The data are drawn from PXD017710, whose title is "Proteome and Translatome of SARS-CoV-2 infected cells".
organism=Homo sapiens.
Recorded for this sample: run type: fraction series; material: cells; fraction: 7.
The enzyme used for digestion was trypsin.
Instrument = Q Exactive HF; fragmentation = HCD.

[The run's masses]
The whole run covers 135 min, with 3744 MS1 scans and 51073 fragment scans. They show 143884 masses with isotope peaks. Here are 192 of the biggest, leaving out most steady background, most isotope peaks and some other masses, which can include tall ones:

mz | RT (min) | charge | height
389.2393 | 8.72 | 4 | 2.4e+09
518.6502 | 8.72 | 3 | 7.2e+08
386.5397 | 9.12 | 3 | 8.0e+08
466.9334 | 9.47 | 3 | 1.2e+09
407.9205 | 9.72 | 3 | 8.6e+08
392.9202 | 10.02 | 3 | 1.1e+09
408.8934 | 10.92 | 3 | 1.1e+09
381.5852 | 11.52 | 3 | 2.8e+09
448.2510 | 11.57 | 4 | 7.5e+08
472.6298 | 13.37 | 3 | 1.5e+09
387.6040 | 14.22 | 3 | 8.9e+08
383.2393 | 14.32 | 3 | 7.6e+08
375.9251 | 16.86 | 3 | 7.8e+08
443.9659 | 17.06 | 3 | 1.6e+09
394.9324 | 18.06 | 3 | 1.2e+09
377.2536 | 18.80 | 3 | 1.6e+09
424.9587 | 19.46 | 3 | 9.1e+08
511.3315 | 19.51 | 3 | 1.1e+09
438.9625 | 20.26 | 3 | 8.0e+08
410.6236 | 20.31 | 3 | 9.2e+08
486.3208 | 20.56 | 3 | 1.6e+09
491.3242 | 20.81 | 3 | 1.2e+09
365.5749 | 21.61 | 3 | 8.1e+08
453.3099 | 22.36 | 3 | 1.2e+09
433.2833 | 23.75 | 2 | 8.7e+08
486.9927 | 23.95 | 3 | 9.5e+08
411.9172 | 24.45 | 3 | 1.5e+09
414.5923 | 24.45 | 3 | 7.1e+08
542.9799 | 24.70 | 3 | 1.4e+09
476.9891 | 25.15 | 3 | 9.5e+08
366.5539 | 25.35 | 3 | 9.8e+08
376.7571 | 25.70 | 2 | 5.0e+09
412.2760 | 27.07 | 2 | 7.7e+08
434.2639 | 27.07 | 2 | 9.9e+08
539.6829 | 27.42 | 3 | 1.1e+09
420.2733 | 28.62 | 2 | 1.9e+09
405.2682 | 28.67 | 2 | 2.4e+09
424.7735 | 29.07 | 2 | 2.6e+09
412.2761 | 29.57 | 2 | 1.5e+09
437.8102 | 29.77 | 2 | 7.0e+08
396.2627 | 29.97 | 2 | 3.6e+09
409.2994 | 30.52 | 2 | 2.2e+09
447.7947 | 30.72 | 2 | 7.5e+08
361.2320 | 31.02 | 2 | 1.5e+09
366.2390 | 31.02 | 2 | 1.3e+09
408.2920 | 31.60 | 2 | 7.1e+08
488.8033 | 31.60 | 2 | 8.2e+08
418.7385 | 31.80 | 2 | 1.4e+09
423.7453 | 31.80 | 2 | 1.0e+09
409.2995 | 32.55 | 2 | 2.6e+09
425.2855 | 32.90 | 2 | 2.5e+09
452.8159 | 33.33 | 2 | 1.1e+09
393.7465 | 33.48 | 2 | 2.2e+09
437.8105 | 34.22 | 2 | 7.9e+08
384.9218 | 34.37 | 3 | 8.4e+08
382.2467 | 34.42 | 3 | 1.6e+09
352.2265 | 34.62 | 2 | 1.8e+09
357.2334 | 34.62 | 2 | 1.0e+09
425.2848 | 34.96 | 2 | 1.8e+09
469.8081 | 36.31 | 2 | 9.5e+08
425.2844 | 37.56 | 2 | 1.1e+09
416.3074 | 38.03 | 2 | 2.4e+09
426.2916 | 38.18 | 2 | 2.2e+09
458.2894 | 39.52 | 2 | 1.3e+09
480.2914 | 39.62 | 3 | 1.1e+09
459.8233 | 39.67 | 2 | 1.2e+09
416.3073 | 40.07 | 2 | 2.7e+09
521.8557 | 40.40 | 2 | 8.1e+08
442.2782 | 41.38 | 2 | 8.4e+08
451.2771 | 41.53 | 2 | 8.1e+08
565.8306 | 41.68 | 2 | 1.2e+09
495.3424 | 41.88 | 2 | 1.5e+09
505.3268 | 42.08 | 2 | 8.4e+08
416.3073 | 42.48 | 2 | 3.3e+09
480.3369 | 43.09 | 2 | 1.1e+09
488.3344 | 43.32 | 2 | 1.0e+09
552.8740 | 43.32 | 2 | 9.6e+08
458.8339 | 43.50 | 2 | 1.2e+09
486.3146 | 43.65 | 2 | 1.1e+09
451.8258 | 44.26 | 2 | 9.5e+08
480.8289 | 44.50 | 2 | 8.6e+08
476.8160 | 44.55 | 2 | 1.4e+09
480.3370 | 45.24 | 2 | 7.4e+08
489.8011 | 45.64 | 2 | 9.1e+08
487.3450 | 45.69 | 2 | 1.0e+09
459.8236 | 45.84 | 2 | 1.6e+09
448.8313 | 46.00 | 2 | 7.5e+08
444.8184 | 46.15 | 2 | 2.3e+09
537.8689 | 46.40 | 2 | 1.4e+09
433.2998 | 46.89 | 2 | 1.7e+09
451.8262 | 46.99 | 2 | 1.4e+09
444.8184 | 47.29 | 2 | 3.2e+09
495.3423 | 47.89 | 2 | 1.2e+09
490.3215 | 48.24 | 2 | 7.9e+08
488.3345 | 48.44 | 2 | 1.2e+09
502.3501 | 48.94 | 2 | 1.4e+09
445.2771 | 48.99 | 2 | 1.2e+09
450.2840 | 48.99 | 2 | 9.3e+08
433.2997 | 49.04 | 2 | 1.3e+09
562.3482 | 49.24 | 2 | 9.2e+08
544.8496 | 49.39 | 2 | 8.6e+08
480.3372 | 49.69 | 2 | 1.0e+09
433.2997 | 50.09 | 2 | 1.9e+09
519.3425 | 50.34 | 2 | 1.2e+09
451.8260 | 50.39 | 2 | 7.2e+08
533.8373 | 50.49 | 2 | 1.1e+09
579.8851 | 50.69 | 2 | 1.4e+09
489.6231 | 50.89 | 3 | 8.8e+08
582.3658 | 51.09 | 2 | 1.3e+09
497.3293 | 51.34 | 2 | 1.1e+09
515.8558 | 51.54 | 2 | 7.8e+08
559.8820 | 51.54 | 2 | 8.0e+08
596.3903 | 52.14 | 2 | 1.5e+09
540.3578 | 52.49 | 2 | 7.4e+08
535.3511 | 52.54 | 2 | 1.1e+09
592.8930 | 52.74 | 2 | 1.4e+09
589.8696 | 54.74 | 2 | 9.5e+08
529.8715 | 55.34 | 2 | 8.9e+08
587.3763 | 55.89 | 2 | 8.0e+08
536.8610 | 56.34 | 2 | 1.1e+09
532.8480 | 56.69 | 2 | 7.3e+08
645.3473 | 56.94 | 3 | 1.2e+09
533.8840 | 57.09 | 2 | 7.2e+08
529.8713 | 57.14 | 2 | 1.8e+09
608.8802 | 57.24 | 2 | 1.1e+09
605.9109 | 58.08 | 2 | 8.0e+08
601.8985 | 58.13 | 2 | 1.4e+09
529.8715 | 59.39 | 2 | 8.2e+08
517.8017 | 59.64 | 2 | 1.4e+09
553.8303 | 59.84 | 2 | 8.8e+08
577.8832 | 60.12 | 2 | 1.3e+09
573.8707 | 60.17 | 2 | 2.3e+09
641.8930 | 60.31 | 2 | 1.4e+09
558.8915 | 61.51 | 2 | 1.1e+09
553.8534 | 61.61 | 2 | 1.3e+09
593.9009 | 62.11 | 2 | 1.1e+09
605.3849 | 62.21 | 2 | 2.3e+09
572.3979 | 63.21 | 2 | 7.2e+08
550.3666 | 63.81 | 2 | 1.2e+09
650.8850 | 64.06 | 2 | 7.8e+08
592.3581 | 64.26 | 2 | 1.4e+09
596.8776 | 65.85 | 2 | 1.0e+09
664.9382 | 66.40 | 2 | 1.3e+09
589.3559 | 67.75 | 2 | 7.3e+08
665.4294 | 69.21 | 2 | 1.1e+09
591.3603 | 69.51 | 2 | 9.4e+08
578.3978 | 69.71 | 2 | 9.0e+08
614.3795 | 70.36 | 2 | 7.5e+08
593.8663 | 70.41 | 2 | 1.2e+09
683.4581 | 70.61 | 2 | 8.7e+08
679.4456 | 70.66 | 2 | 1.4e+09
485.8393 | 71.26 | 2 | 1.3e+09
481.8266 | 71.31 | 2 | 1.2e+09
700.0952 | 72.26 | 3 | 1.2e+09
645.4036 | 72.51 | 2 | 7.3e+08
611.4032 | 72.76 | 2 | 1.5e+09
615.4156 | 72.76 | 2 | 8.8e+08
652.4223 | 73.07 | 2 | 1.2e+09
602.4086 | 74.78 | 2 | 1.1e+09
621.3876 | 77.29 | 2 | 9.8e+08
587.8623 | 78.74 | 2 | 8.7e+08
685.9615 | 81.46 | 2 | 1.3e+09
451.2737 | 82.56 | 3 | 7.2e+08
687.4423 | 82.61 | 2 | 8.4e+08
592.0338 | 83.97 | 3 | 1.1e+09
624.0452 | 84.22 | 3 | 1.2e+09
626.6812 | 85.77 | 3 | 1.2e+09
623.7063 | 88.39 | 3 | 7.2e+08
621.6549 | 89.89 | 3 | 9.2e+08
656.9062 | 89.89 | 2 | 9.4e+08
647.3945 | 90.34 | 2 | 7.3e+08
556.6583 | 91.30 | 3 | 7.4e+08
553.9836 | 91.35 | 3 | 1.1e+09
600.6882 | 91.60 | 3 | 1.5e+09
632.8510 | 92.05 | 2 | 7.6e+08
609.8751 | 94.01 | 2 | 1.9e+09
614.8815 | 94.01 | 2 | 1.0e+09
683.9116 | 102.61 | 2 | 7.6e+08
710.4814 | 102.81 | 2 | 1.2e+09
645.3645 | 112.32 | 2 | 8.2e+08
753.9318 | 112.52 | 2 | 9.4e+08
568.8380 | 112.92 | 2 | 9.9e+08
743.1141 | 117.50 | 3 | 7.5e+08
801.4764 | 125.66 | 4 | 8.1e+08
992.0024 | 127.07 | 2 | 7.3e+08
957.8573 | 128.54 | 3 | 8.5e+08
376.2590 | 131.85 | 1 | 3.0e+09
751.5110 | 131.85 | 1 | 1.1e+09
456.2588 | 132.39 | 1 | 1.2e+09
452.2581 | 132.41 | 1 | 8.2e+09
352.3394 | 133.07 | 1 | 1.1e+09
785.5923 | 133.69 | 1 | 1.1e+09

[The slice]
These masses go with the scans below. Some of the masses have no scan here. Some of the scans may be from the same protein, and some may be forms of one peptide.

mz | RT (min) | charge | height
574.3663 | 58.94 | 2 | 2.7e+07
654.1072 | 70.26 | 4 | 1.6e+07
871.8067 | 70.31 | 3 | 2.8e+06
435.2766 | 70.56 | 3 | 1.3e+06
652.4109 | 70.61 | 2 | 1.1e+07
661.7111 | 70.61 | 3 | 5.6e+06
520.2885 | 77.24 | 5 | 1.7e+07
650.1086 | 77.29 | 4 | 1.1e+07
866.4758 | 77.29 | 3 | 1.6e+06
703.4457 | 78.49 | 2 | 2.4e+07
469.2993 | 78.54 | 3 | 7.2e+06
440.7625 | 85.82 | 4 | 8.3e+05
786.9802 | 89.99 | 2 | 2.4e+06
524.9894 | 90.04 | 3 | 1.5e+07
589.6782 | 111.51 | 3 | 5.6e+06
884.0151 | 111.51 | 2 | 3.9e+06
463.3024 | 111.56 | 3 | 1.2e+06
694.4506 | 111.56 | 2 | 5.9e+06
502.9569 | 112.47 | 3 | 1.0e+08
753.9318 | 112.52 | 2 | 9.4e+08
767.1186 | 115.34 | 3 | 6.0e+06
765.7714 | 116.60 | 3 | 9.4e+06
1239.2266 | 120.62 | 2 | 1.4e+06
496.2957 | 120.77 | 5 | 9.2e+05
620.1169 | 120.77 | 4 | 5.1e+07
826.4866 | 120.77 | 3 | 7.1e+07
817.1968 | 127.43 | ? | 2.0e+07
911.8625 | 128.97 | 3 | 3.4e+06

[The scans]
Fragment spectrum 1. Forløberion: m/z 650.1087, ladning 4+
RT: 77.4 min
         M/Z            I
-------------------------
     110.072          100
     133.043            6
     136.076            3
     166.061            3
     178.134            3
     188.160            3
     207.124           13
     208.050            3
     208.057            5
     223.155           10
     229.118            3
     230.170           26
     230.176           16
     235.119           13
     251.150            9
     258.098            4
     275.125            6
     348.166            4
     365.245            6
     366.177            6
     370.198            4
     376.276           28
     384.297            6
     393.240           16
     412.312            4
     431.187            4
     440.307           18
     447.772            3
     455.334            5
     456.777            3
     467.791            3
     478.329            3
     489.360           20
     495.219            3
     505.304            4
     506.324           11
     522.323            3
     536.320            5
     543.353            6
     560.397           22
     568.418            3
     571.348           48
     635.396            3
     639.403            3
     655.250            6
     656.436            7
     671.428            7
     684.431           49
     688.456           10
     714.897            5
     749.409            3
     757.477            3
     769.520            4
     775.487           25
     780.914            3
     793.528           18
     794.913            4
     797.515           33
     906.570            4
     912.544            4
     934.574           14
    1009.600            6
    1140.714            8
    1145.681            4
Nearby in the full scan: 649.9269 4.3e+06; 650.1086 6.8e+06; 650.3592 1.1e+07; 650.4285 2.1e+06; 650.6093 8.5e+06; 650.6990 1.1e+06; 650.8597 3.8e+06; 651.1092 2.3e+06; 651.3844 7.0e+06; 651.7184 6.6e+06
Peptide call: [TMT6plex]-PLMIIHHLDEC[Carbamidomethyl]PHSQALK[TMT6plex]
Estimated confidence: firm, 99%
Not ruled out: none found
Peak annotations:
110.072: Imm-H
133.043: Imm-C(cam)
207.124: internal-PH-28
223.155: internal-IH-28
229.118: internal-LD
230.170: intact tag
235.119: internal-PH
251.150: internal-IH
275.125: internal-HH
366.177: internal-HLD
376.276: y1
412.312: a2
440.307: b2
447.772: y6-18^2
456.777: y6^2
467.791: b6^2
489.360: y2
495.219: internal-HLDE
505.304: y7^2
536.320: b7^2
543.353: a3
560.397: y3
571.348: b3
656.436: a4
671.428: y4-17
684.431: b4
688.456: y4
714.897: b10^2
757.477: y5-18
769.520: a5
775.487: y5
794.913: b11^2
797.515: b5
912.544: y6
934.574: b6
1009.600: y7

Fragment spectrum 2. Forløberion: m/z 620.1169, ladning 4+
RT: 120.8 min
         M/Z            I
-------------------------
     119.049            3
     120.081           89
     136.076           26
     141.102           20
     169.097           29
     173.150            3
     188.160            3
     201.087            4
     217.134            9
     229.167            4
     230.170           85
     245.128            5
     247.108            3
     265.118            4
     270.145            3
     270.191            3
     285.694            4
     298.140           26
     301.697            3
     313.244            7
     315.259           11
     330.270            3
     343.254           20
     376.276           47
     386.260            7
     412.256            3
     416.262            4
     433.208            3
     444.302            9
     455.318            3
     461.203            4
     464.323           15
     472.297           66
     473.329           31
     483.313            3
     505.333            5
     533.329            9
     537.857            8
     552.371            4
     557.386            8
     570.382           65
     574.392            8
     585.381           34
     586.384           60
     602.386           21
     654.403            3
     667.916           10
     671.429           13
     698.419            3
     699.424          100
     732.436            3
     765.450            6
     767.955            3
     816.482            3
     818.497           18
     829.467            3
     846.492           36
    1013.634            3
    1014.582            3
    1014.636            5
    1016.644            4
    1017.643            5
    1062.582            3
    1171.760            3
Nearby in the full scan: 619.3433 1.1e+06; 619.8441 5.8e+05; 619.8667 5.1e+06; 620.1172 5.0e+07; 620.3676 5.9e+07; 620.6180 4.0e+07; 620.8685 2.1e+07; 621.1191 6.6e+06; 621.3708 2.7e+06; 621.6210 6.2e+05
Peptide call: [TMT6plex]-IEINFPAEYPFK[TMT6plex]PPK[TMT6plex]
Estimated confidence: firm, 99%
Not ruled out: none found
Peak annotations:
120.081: Imm-F
136.076: Imm-Y
141.102: internal-PA-28
169.097: internal-PA
201.087: internal-AE
217.134: internal-FP-28
230.170: intact tag
245.128: internal-FP
285.694: y3^2
298.140: internal-PAE
315.259: a1
343.254: b1
376.276: y1
444.302: a2
455.318: y2-18
461.203: internal-PAEY
464.323: y4^2
472.297: b2
473.329: y2
505.333: internal-FK[TMT6plex]
537.857: y5^2
552.371: y3-18
557.386: a3
570.382: y3
585.381: b3
586.384: y6^2
602.386: internal-PFK[TMT6plex]
667.916: y7^2
671.429: a4
699.424: b4
732.436: y8^2
765.450: internal-YPFK[TMT6plex]
767.955: y9^2
816.482: y10^2
818.497: a5
829.467: b5-17
846.492: b5
1014.582: b7
1171.760: y6

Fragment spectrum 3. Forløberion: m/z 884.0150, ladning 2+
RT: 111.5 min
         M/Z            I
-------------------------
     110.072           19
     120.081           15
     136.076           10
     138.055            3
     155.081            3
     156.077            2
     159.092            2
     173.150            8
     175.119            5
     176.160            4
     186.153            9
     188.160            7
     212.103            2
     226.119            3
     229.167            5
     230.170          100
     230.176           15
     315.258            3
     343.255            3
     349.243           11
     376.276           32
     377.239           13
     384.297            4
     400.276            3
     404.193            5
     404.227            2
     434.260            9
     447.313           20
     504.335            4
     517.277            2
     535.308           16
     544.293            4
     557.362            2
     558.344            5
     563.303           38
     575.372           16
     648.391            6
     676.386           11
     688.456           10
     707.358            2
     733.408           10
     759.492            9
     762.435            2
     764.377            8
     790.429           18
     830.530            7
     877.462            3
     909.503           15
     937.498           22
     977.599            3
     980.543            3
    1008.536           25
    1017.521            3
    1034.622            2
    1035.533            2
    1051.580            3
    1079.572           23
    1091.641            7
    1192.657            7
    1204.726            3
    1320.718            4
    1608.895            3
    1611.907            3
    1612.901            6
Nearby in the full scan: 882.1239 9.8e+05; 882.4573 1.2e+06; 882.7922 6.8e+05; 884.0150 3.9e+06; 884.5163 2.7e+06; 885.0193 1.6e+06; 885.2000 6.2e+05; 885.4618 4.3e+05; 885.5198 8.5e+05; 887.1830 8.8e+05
Peptide call: [TMT6plex]-FGELGGFAAIQAK[TMT6plex]
Estimated confidence: firm, 99%
Not ruled out: none found
Peak annotations:
120.081: Imm-F
230.170: intact tag
349.243: a1
376.276: y1
377.239: b1
434.260: b2
447.313: y2
535.308: a3
557.362: y3-18
558.344: y3-17
563.303: b3
575.372: y3
648.391: a4
676.386: b4
688.456: y4
733.408: b5
759.492: y5
762.435: a6
790.429: b6
830.530: y6
909.503: a7
937.498: b7
977.599: y7
980.543: a8
1008.536: b8
1034.622: y8
1051.580: a9
1079.572: b9
1091.641: y9
1192.657: b10
1204.726: y10
1320.718: b11

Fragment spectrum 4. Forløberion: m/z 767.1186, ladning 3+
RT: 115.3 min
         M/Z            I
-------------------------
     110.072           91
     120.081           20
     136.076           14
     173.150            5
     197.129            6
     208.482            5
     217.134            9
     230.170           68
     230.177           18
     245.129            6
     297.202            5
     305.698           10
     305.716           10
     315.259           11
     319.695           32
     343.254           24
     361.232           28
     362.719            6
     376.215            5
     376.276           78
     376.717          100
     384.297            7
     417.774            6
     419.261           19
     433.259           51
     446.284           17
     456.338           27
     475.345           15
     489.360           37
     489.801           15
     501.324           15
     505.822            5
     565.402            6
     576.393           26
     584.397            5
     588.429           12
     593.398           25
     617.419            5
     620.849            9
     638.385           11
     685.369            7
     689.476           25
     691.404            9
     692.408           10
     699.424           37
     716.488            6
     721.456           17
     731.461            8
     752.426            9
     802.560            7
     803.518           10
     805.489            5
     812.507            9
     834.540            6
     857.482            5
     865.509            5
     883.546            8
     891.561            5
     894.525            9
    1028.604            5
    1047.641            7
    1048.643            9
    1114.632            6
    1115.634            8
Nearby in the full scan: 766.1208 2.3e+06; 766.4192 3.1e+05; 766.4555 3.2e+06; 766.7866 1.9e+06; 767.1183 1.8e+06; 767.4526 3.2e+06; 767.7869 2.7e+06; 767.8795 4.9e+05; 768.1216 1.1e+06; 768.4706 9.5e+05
Peptide call: [TMT6plex]-LLHQLGFSDEQILTVK[TMT6plex]
Estimated confidence: firm, 99%
Not ruled out: none found
Peak annotations:
110.072: Imm-H
120.081: Imm-F
230.170: intact tag
297.202: b3^2
315.259: a1
343.254: b1
361.232: b4^2
376.276: y1
417.774: b5^2
446.284: b6^2
456.338: b2
475.345: y2
565.402: a3
576.393: y3
593.398: b3
620.849: b9^2
685.369: b10^2
689.476: y4
721.456: b4
802.560: y5
834.540: b5
891.561: b6

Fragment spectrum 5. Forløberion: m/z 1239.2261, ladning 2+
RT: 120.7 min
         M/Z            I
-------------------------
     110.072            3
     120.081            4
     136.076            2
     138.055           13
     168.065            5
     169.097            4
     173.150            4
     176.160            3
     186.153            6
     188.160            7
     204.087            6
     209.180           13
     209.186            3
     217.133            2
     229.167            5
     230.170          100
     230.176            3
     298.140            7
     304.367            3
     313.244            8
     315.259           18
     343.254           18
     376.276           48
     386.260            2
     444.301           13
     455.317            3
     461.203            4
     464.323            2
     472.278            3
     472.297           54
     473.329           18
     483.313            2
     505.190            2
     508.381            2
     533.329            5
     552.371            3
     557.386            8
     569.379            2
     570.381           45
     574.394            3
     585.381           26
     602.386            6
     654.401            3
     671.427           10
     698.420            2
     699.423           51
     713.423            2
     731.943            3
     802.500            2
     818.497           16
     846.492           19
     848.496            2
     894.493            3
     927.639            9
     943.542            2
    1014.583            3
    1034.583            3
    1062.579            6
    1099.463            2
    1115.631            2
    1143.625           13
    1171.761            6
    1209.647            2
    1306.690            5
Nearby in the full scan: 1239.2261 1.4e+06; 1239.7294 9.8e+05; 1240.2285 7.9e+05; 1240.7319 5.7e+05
Same neutral mass as scan 2, at another charge and at about the same time. Recurring here: that scan's b3, b4, b5, b7, y1, y2, y3 and y6.
Peptide call: [TMT6plex]-IEINFPAEYPFK[TMT6plex]PPK[TMT6plex]
Estimated confidence: firm, 99%
Not ruled out: none found
Peak annotations:
120.081: Imm-F
136.076: Imm-Y
169.097: internal-PA
230.170: intact tag
298.140: internal-PAE
315.259: a1
343.254: b1
376.276: y1
444.301: a2
455.317: y2-18
461.203: internal-PAEY
472.297: b2
473.329: y2
552.371: y3-18
557.386: a3
570.381: y3
585.381: b3
602.386: internal-PFK[TMT6plex]
671.427: a4
699.423: b4
818.497: a5
846.492: b5
927.639: y4
943.542: b6
1014.583: b7
1115.631: a8
1143.625: b8
1171.761: y6
1306.690: b9

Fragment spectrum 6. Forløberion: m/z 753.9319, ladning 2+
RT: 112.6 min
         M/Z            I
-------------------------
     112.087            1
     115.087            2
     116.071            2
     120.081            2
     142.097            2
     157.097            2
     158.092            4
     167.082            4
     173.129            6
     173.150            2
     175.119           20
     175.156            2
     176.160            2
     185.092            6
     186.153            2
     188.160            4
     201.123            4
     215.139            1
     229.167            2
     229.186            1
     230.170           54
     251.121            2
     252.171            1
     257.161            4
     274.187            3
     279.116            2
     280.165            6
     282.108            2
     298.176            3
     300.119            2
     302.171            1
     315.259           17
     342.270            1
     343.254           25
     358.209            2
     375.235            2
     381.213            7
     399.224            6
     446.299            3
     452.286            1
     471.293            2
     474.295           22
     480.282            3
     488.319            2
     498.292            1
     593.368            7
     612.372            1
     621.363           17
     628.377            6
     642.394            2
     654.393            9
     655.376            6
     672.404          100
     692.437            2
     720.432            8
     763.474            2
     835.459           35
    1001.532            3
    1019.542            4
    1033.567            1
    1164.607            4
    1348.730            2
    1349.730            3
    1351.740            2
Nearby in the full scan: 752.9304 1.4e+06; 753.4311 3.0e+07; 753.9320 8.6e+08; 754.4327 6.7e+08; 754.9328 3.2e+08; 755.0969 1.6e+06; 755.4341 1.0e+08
Peptide call: [TMT6plex]-IMFVDPSLTVR
Estimated confidence: firm, 99%
Not ruled out: none found
Peak annotations:
112.087: Imm-R-17
120.081: Imm-F
157.097: internal-PS-28
158.092: y1-17
167.082: internal-PS-18
173.129: internal-SL-28
175.119: y1
185.092: internal-PS
201.123: internal-SL
215.139: internal-LT
230.170: intact tag
251.121: internal-MF-28
257.161: y2-17
274.187: y2
279.116: internal-MF
280.165: internal-PSL-18
282.108: internal-DPS-18
298.176: internal-PSL
300.119: internal-DPS
302.171: internal-SLT
315.259: a1
343.254: b1
358.209: y3-17
375.235: y3
399.224: internal-PSLT
446.299: a2
471.293: y4-17
474.295: b2
488.319: y4
498.292: internal-PSLTV
593.368: a3
621.363: b3
654.393: y6-18
655.376: y6-17
672.404: y6
692.437: a4
720.432: b4
835.459: b5
1001.532: b7-18
1019.542: b7
1033.567: y9
1164.607: y10

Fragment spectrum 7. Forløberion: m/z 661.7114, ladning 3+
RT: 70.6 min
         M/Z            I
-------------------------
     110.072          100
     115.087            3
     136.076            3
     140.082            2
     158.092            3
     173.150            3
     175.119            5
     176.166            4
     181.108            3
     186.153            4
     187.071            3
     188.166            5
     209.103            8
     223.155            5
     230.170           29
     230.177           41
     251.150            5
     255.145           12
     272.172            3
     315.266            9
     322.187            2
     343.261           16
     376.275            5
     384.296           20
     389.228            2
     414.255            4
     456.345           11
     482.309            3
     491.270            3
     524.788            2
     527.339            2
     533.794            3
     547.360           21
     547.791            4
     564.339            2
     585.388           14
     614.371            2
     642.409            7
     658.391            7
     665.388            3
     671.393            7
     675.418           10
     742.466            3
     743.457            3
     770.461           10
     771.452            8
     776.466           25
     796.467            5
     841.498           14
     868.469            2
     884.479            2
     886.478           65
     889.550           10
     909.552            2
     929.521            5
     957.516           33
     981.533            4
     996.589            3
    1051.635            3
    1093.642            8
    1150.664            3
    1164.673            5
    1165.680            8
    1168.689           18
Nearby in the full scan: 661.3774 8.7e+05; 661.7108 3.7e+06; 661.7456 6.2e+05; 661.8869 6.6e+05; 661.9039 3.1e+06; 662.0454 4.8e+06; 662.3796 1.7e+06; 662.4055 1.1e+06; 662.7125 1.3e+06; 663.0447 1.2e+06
Peptide call: none found

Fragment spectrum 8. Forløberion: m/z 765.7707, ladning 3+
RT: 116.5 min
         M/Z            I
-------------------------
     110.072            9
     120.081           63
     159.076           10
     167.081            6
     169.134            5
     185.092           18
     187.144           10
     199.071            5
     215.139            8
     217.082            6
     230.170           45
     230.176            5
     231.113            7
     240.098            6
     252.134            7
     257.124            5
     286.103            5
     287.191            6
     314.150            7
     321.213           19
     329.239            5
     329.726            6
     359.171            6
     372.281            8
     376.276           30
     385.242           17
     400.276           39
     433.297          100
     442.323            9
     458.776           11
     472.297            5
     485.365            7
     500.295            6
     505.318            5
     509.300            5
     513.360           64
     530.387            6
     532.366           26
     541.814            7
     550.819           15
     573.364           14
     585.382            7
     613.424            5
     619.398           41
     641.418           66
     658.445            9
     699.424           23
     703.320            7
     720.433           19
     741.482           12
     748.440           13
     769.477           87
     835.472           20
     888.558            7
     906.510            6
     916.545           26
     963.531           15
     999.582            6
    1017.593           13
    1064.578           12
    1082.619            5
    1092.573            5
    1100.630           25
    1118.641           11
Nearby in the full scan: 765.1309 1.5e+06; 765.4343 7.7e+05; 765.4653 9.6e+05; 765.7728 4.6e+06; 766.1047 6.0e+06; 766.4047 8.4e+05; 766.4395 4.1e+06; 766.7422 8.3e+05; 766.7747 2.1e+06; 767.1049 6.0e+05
Peptide call: [TMT6plex]-GLIQQFTTITGASESVGK[TMT6plex]
Estimated confidence: firm, 99%
Not ruled out: none found
Peak annotations:
120.081: Imm-F
159.076: internal-TG
187.144: internal-TI-28
199.071: internal-SE-18
215.139: internal-TI
217.082: internal-SE
230.170: intact tag
257.124: internal-QQ
287.191: b1
372.281: a2
376.276: y1
400.276: b2
433.297: y2
485.365: a3
513.360: b3
532.366: y3
613.424: a4
619.398: y4
641.418: b4
741.482: a5
748.440: y5
769.477: b5
835.472: y6
906.510: y7
916.545: b6
963.531: y8
999.582: b7-18
1017.593: b7
1064.578: y9
1100.630: b8-18
1118.641: b8

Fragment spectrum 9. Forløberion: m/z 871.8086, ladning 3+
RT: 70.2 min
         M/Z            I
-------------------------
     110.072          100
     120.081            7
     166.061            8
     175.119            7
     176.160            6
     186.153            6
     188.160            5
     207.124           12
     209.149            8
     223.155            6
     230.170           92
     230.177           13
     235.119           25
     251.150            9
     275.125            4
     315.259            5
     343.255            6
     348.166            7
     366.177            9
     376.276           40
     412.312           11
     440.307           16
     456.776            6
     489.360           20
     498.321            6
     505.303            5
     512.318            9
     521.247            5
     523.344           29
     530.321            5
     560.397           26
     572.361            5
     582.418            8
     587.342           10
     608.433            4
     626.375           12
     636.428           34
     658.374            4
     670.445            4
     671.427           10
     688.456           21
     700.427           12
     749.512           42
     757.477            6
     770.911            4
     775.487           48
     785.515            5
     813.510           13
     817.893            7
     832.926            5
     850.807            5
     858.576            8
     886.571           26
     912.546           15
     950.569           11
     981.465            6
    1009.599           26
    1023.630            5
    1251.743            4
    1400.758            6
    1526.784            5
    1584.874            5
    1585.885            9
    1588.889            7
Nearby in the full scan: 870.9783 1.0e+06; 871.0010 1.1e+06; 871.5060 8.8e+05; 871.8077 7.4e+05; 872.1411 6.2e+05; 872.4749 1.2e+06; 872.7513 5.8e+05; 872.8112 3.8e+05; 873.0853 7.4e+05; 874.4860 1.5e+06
Compared with scan 1, this peptide measures about 16.00 Da heavier. The peaks in common include scan 1's y2, y3, y4, y5, y6, y6^2, y7 and y7^2. Shifted by that mass: that scan's b3 to 587.342, b4 to 700.427, b5 to 813.510, b6 to 950.569.
Peptide call: [TMT6plex]-PLM[Oxidation]IIHHLDEC[Carbamidomethyl]PHSQALK[TMT6plex]
Estimated confidence: firm, 99%
Not ruled out: none found
Peak annotations:
110.072: Imm-H
207.124: internal-PH-28
223.155: internal-IH-28
230.170: intact tag
235.119: internal-PH
251.150: internal-IH
275.125: internal-HH
366.177: internal-HLD
376.276: y1
412.312: a2
440.307: b2
456.776: y6^2
489.360: y2
505.303: y7^2
521.247: internal-PHSQA
523.344: b3-64
560.397: y3
587.342: b3
636.428: b4-64
658.374: b9^2
670.445: y4-18
671.427: y4-17
688.456: y4
700.427: b4
749.512: b5-64
757.477: y5-18
775.487: y5
785.515: a5
813.510: b5
886.571: b6-64
912.546: y6
950.569: b6
1009.599: y7
1023.630: b7-64
1251.743: b9-64
1526.784: y11

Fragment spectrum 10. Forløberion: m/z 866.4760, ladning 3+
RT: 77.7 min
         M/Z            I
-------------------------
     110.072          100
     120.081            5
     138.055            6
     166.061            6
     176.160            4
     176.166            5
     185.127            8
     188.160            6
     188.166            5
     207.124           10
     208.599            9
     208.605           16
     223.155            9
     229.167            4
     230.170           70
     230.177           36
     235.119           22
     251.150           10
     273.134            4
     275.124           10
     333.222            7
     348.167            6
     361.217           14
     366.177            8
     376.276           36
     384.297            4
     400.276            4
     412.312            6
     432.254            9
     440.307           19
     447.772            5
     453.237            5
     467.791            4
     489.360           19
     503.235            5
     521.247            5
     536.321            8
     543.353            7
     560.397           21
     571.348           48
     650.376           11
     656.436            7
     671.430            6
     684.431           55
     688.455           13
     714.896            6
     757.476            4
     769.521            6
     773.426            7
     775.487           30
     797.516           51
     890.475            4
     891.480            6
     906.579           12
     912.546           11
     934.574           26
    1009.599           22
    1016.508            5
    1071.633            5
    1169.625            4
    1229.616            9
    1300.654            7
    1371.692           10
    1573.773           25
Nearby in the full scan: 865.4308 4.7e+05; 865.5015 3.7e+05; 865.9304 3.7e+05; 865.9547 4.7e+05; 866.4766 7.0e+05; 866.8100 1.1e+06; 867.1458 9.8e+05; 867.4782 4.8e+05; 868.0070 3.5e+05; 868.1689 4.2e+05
The same neutral mass as scan 1, at another charge and at about the same time. Shared peaks include scan 1's b10^2, y1, y2, y3, y4, y5, y6 and y7.
Peptide call: [TMT6plex]-PLMIIHHLDEC[Carbamidomethyl]PHSQALK[TMT6plex]
Estimated confidence: firm, 99%
Not ruled out: none found
Peak annotations:
110.072: Imm-H
185.127: internal-AL
207.124: internal-PH-28
223.155: internal-IH-28
230.170: intact tag
235.119: internal-PH
251.150: internal-IH
275.124: internal-HH
366.177: internal-HLD
376.276: y1
412.312: a2
440.307: b2
447.772: y6-18^2
467.791: b6^2
489.360: y2
503.235: internal-HHLD
521.247: internal-PHSQA
536.321: b7^2
543.353: a3
560.397: y3
571.348: b3
650.376: b9^2
656.436: a4
671.430: y4-17
684.431: b4
688.455: y4
714.896: b10^2
757.476: y5-18
769.521: a5
775.487: y5
797.516: b5
906.579: a6
912.546: y6
934.574: b6
1009.599: y7
1071.633: b7
1169.625: y8

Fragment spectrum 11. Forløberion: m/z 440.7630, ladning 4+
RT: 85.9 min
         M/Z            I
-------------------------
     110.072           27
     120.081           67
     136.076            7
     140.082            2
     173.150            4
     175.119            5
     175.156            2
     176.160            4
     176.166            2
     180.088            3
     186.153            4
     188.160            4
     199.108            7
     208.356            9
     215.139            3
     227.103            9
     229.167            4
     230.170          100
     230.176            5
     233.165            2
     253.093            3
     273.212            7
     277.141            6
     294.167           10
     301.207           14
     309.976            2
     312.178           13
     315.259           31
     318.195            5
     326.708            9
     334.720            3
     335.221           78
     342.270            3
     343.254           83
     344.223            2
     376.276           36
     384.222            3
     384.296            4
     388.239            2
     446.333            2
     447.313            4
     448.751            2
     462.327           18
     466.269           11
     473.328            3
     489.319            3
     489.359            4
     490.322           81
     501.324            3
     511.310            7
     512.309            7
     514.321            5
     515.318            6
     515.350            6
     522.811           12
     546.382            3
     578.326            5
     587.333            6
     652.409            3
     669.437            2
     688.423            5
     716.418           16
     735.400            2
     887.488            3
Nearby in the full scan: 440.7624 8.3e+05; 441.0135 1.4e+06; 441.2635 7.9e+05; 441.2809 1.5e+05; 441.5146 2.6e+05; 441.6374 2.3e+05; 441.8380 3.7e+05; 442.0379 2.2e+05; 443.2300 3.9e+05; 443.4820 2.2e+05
Peptide call: [TMT6plex]-LFPELFDHRK[TMT6plex]
Estimated confidence: firm, 99%
Not ruled out: none found
Peak annotations:
110.072: Imm-H
120.081: Imm-F
199.108: internal-PE-28
227.103: internal-PE
230.170: intact tag
253.093: internal-DH
294.167: y7^4
315.259: a1
326.708: y3-17^2
335.221: y3^2
343.254: b1
376.276: y1
384.222: y4-17^2
462.327: a2
466.269: y5^2
490.322: b2
515.350: y2-17
522.811: y6^2
578.326: y7-18^2
587.333: y7^2
652.409: y3-17
669.437: y3
688.423: a4
716.418: b4

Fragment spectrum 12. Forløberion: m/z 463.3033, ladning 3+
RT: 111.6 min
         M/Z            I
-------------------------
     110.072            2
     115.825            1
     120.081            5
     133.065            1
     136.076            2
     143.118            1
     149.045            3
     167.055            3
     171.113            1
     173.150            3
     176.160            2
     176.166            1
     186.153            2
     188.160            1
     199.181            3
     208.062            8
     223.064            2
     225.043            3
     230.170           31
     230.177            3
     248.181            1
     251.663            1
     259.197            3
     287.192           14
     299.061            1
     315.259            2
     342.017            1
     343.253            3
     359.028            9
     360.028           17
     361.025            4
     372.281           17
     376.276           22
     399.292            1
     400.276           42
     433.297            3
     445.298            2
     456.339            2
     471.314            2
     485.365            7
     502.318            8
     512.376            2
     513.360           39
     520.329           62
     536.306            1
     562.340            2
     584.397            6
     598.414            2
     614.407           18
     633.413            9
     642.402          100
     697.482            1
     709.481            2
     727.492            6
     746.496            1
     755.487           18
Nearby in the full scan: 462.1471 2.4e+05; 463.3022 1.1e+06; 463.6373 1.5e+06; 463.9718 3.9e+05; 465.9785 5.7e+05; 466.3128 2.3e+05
Peptide call: [TMT6plex]-GIIELLGSK[TMT6plex]
Estimated confidence: firm, 99%
Not ruled out: none found
Peak annotations:
143.118: internal-LG-28
171.113: internal-LG
230.170: intact tag
251.663: y3-18^2
259.197: a1
287.192: b1
372.281: a2
376.276: y1
400.276: b2
445.298: y2-18
485.365: a3
502.318: y3-18
513.360: b3
520.329: y3
614.407: a4
633.413: y4
642.402: b4
727.492: a5
746.496: y5
755.487: b5

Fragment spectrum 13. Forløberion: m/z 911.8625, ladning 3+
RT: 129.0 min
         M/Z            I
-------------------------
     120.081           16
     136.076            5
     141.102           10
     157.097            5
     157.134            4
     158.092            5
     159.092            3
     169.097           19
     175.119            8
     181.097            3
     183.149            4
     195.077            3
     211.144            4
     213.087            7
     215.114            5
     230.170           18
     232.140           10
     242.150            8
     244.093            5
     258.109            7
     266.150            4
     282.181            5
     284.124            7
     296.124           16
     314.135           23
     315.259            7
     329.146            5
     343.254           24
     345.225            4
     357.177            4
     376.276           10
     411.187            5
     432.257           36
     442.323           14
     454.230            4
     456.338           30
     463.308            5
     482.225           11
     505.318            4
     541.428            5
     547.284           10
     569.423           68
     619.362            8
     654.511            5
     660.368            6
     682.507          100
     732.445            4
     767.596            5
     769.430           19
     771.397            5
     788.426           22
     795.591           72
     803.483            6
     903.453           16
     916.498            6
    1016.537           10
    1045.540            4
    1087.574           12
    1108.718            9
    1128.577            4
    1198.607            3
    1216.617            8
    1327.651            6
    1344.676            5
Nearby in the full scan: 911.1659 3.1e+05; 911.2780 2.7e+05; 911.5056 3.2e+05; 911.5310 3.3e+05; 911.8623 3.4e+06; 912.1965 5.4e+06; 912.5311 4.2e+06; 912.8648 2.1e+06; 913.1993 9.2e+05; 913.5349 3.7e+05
Peptide call: [TMT6plex]-LLLLIPTDPAIQEALDQLDSLGR
Estimated confidence: firm, 99%
Not ruled out: none found
Peak annotations:
141.102: internal-PA-28
158.092: y1-17
169.097: internal-PA
175.119: y1
183.149: internal-IP-28
211.144: internal-IP
213.087: internal-DP
215.114: y2-17
230.170: intact tag
232.140: y2
242.150: internal-IQ
244.093: internal-DQ
258.109: internal-QE
282.181: internal-PAI
284.124: internal-DPA
296.124: internal-PTD-18
314.135: internal-PTD
315.259: a1
329.146: internal-QEA
343.254: b1
345.225: y3
357.177: internal-LDQ
411.187: internal-PTDP
432.257: y4
456.338: b2
482.225: internal-PTDPA
541.428: a3
547.284: y5
569.423: b3
654.511: a4
660.368: y6
682.507: b4
767.596: a5
771.397: y7-17
788.426: y7
795.591: b5
903.453: y8
1016.537: y9
1087.574: y10
1108.718: b8
1198.607: y11-18
1216.617: y11
1327.651: y12-17
1344.676: y12

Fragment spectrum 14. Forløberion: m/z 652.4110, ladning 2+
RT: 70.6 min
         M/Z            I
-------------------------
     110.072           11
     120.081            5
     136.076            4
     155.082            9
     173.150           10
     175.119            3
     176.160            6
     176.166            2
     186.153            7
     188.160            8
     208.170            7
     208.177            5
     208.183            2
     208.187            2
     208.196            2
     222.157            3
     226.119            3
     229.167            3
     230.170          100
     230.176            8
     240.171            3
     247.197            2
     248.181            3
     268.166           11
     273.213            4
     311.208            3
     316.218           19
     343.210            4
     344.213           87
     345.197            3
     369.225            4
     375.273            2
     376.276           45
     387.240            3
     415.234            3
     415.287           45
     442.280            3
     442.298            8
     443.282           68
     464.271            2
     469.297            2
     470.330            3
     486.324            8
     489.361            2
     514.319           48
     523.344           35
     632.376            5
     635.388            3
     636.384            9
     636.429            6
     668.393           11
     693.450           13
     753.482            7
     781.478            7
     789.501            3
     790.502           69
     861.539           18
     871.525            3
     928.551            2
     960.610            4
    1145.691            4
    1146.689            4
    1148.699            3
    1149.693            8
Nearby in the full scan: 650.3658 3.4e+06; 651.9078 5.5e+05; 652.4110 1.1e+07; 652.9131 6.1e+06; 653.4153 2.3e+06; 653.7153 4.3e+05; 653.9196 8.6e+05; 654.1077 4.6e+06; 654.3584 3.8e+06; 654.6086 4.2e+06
Peptide call: [TMT6plex]-NVAPGIFK[TMT6plex]
Estimated confidence: firm, 99%
Not ruled out: none found
Peak annotations:
120.081: Imm-F
155.082: internal-PG
226.119: internal-APG
230.170: intact tag
268.166: internal-VAP
316.218: a1
344.213: b1
376.276: y1
387.240: y5-17^2
415.234: internal-PGIF
415.287: a2
443.282: b2
486.324: a3
514.319: b3
523.344: y2
636.429: y3
668.393: b5
693.450: y4
753.482: a6
781.478: b6
790.502: y5
861.539: y6
928.551: b7
960.610: y7

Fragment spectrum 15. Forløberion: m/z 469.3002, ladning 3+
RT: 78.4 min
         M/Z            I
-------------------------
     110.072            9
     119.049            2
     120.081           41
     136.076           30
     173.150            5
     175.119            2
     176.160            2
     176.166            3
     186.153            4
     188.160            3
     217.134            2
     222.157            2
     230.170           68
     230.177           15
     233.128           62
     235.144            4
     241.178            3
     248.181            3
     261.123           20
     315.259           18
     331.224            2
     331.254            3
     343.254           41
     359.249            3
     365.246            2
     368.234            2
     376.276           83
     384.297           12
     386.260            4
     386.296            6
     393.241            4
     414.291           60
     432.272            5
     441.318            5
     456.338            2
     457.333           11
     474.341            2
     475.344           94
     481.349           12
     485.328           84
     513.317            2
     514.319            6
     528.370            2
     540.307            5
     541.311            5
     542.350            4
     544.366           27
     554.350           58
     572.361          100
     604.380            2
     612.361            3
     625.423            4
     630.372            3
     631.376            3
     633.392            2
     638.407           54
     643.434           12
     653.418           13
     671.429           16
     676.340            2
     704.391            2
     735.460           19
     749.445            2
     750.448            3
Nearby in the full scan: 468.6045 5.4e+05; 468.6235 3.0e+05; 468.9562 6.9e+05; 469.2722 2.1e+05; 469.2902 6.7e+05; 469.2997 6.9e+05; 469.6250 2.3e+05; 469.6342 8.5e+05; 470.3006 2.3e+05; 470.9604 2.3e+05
Peptide call: [TMT6plex]-LAASVPYVK[TMT6plex]
Estimated confidence: firm, 99%
Not ruled out: none found
Peak annotations:
136.076: Imm-Y
230.170: intact tag
233.128: internal-PY-28
261.123: internal-PY
315.259: a1
343.254: b1
359.249: y1-17
368.234: y4^2
376.276: y1
386.296: a2
414.291: b2
457.333: a3
475.344: y2
485.328: b3
544.366: a4
554.350: b4-18
572.361: b4
638.407: y3
643.434: a5
653.418: b5-18
671.429: b5
735.460: y4

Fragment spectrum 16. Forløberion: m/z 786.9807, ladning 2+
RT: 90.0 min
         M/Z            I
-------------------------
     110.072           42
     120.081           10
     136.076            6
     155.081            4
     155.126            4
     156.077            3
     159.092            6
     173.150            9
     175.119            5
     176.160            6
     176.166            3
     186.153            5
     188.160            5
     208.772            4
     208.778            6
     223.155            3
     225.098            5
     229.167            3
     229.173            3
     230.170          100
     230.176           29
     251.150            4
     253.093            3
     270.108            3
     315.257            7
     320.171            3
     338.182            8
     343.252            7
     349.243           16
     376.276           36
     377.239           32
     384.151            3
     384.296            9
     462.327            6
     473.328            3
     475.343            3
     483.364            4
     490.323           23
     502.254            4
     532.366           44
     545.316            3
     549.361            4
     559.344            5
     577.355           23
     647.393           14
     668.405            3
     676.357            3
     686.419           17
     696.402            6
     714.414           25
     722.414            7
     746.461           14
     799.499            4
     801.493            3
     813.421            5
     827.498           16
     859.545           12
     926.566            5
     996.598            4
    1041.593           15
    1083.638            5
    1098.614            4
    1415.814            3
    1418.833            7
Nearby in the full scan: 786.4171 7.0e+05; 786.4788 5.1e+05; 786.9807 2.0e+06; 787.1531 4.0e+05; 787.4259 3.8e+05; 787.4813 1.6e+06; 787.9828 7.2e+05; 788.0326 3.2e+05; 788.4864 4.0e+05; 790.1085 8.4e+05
Peptide call: [TMT6plex]-FLSHLVDGVK[TMT6plex]
Estimated confidence: firm, 99%
Not ruled out: none found
Peak annotations:
110.072: Imm-H
120.081: Imm-F
223.155: internal-HL-28
225.098: internal-SH
230.170: intact tag
251.150: internal-HL
320.171: internal-LSH-18
338.182: internal-LSH
349.243: a1
376.276: y1
377.239: b1
462.327: a2
475.343: y2
490.323: b2
532.366: y3
549.361: a3
559.344: b3-18
577.355: b3
647.393: y4
686.419: a4
696.402: b4-18
714.414: b4
746.461: y5
799.499: a5
827.498: b5
859.545: y6
926.566: b6
996.598: y7
1041.593: b7
1083.638: y8
1098.614: b8

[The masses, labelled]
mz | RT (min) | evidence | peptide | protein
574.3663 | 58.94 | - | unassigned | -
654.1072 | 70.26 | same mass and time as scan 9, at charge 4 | [TMT6plex]-PLM[Oxidation]IIHHLDEC[Carbamidomethyl]PHSQALK[TMT6plex] | AGR2
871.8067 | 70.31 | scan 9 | [TMT6plex]-PLM[Oxidation]IIHHLDEC[Carbamidomethyl]PHSQALK[TMT6plex] | AGR2
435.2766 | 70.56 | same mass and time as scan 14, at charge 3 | [TMT6plex]-NVAPGIFK[TMT6plex] | USP24
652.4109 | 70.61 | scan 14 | [TMT6plex]-NVAPGIFK[TMT6plex] | USP24
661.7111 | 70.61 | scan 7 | unassigned | -
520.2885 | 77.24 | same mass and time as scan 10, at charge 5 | [TMT6plex]-PLMIIHHLDEC[Carbamidomethyl]PHSQALK[TMT6plex] | AGR2
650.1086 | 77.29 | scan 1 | [TMT6plex]-PLMIIHHLDEC[Carbamidomethyl]PHSQALK[TMT6plex] | AGR2
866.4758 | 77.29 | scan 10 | [TMT6plex]-PLMIIHHLDEC[Carbamidomethyl]PHSQALK[TMT6plex] | AGR2
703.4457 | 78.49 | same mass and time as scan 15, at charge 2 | [TMT6plex]-LAASVPYVK[TMT6plex] | XPO7
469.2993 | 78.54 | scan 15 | [TMT6plex]-LAASVPYVK[TMT6plex] | XPO7
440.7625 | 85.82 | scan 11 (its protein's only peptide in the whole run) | [TMT6plex]-LFPELFDHRK[TMT6plex] | BEND3 (rests on one peptide)
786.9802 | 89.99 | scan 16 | [TMT6plex]-FLSHLVDGVK[TMT6plex] | XPO7
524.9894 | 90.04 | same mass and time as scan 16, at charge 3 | [TMT6plex]-FLSHLVDGVK[TMT6plex] | XPO7
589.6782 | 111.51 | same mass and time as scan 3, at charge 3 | [TMT6plex]-FGELGGFAAIQAK[TMT6plex] | USP24
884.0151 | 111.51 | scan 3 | [TMT6plex]-FGELGGFAAIQAK[TMT6plex] | USP24
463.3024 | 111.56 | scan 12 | [TMT6plex]-GIIELLGSK[TMT6plex] | USP24
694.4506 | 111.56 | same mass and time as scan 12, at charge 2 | [TMT6plex]-GIIELLGSK[TMT6plex] | USP24
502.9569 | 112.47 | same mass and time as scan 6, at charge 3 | [TMT6plex]-IMFVDPSLTVR | AGR2 (or a close relative)
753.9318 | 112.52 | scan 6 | [TMT6plex]-IMFVDPSLTVR | AGR2 (or a close relative)
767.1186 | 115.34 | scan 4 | [TMT6plex]-LLHQLGFSDEQILTVK[TMT6plex] | USP24
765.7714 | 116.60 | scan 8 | [TMT6plex]-GLIQQFTTITGASESVGK[TMT6plex] | UBXN7
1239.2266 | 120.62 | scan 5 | [TMT6plex]-IEINFPAEYPFK[TMT6plex]PPK[TMT6plex] | UBE2L3
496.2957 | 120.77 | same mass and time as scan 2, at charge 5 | [TMT6plex]-IEINFPAEYPFK[TMT6plex]PPK[TMT6plex] | UBE2L3
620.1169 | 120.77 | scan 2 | [TMT6plex]-IEINFPAEYPFK[TMT6plex]PPK[TMT6plex] | UBE2L3
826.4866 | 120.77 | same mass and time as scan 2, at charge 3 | [TMT6plex]-IEINFPAEYPFK[TMT6plex]PPK[TMT6plex] | UBE2L3
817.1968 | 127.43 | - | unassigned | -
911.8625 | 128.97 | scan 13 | [TMT6plex]-LLLLIPTDPAIQEALDQLDSLGR | USP24

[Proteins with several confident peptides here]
- Scans 1, 6, 9 and 10: 2 peptides of Anterior gradient protein 2 homolog (AGR2, O95994). These scans cover residues 71-88 and 128-138 of its 175 residues. 1 of the peptides could also come from a close relative.
- Scans 3, 4, 12, 13 and 14: 5 peptides of Ubiquitin carboxyl-terminal hydrolase 24 (USP24, Q9UPU5). These scans cover residues 288-300, 461-469, 1018-1033, 1104-1126 and 2358-2365 of its 2620 residues.
- Scans 15 and 16: 2 peptides of Exportin-7 (XPO7, Q9UIA9). These scans cover residues 303-312 and 387-395 of its 1087 residues.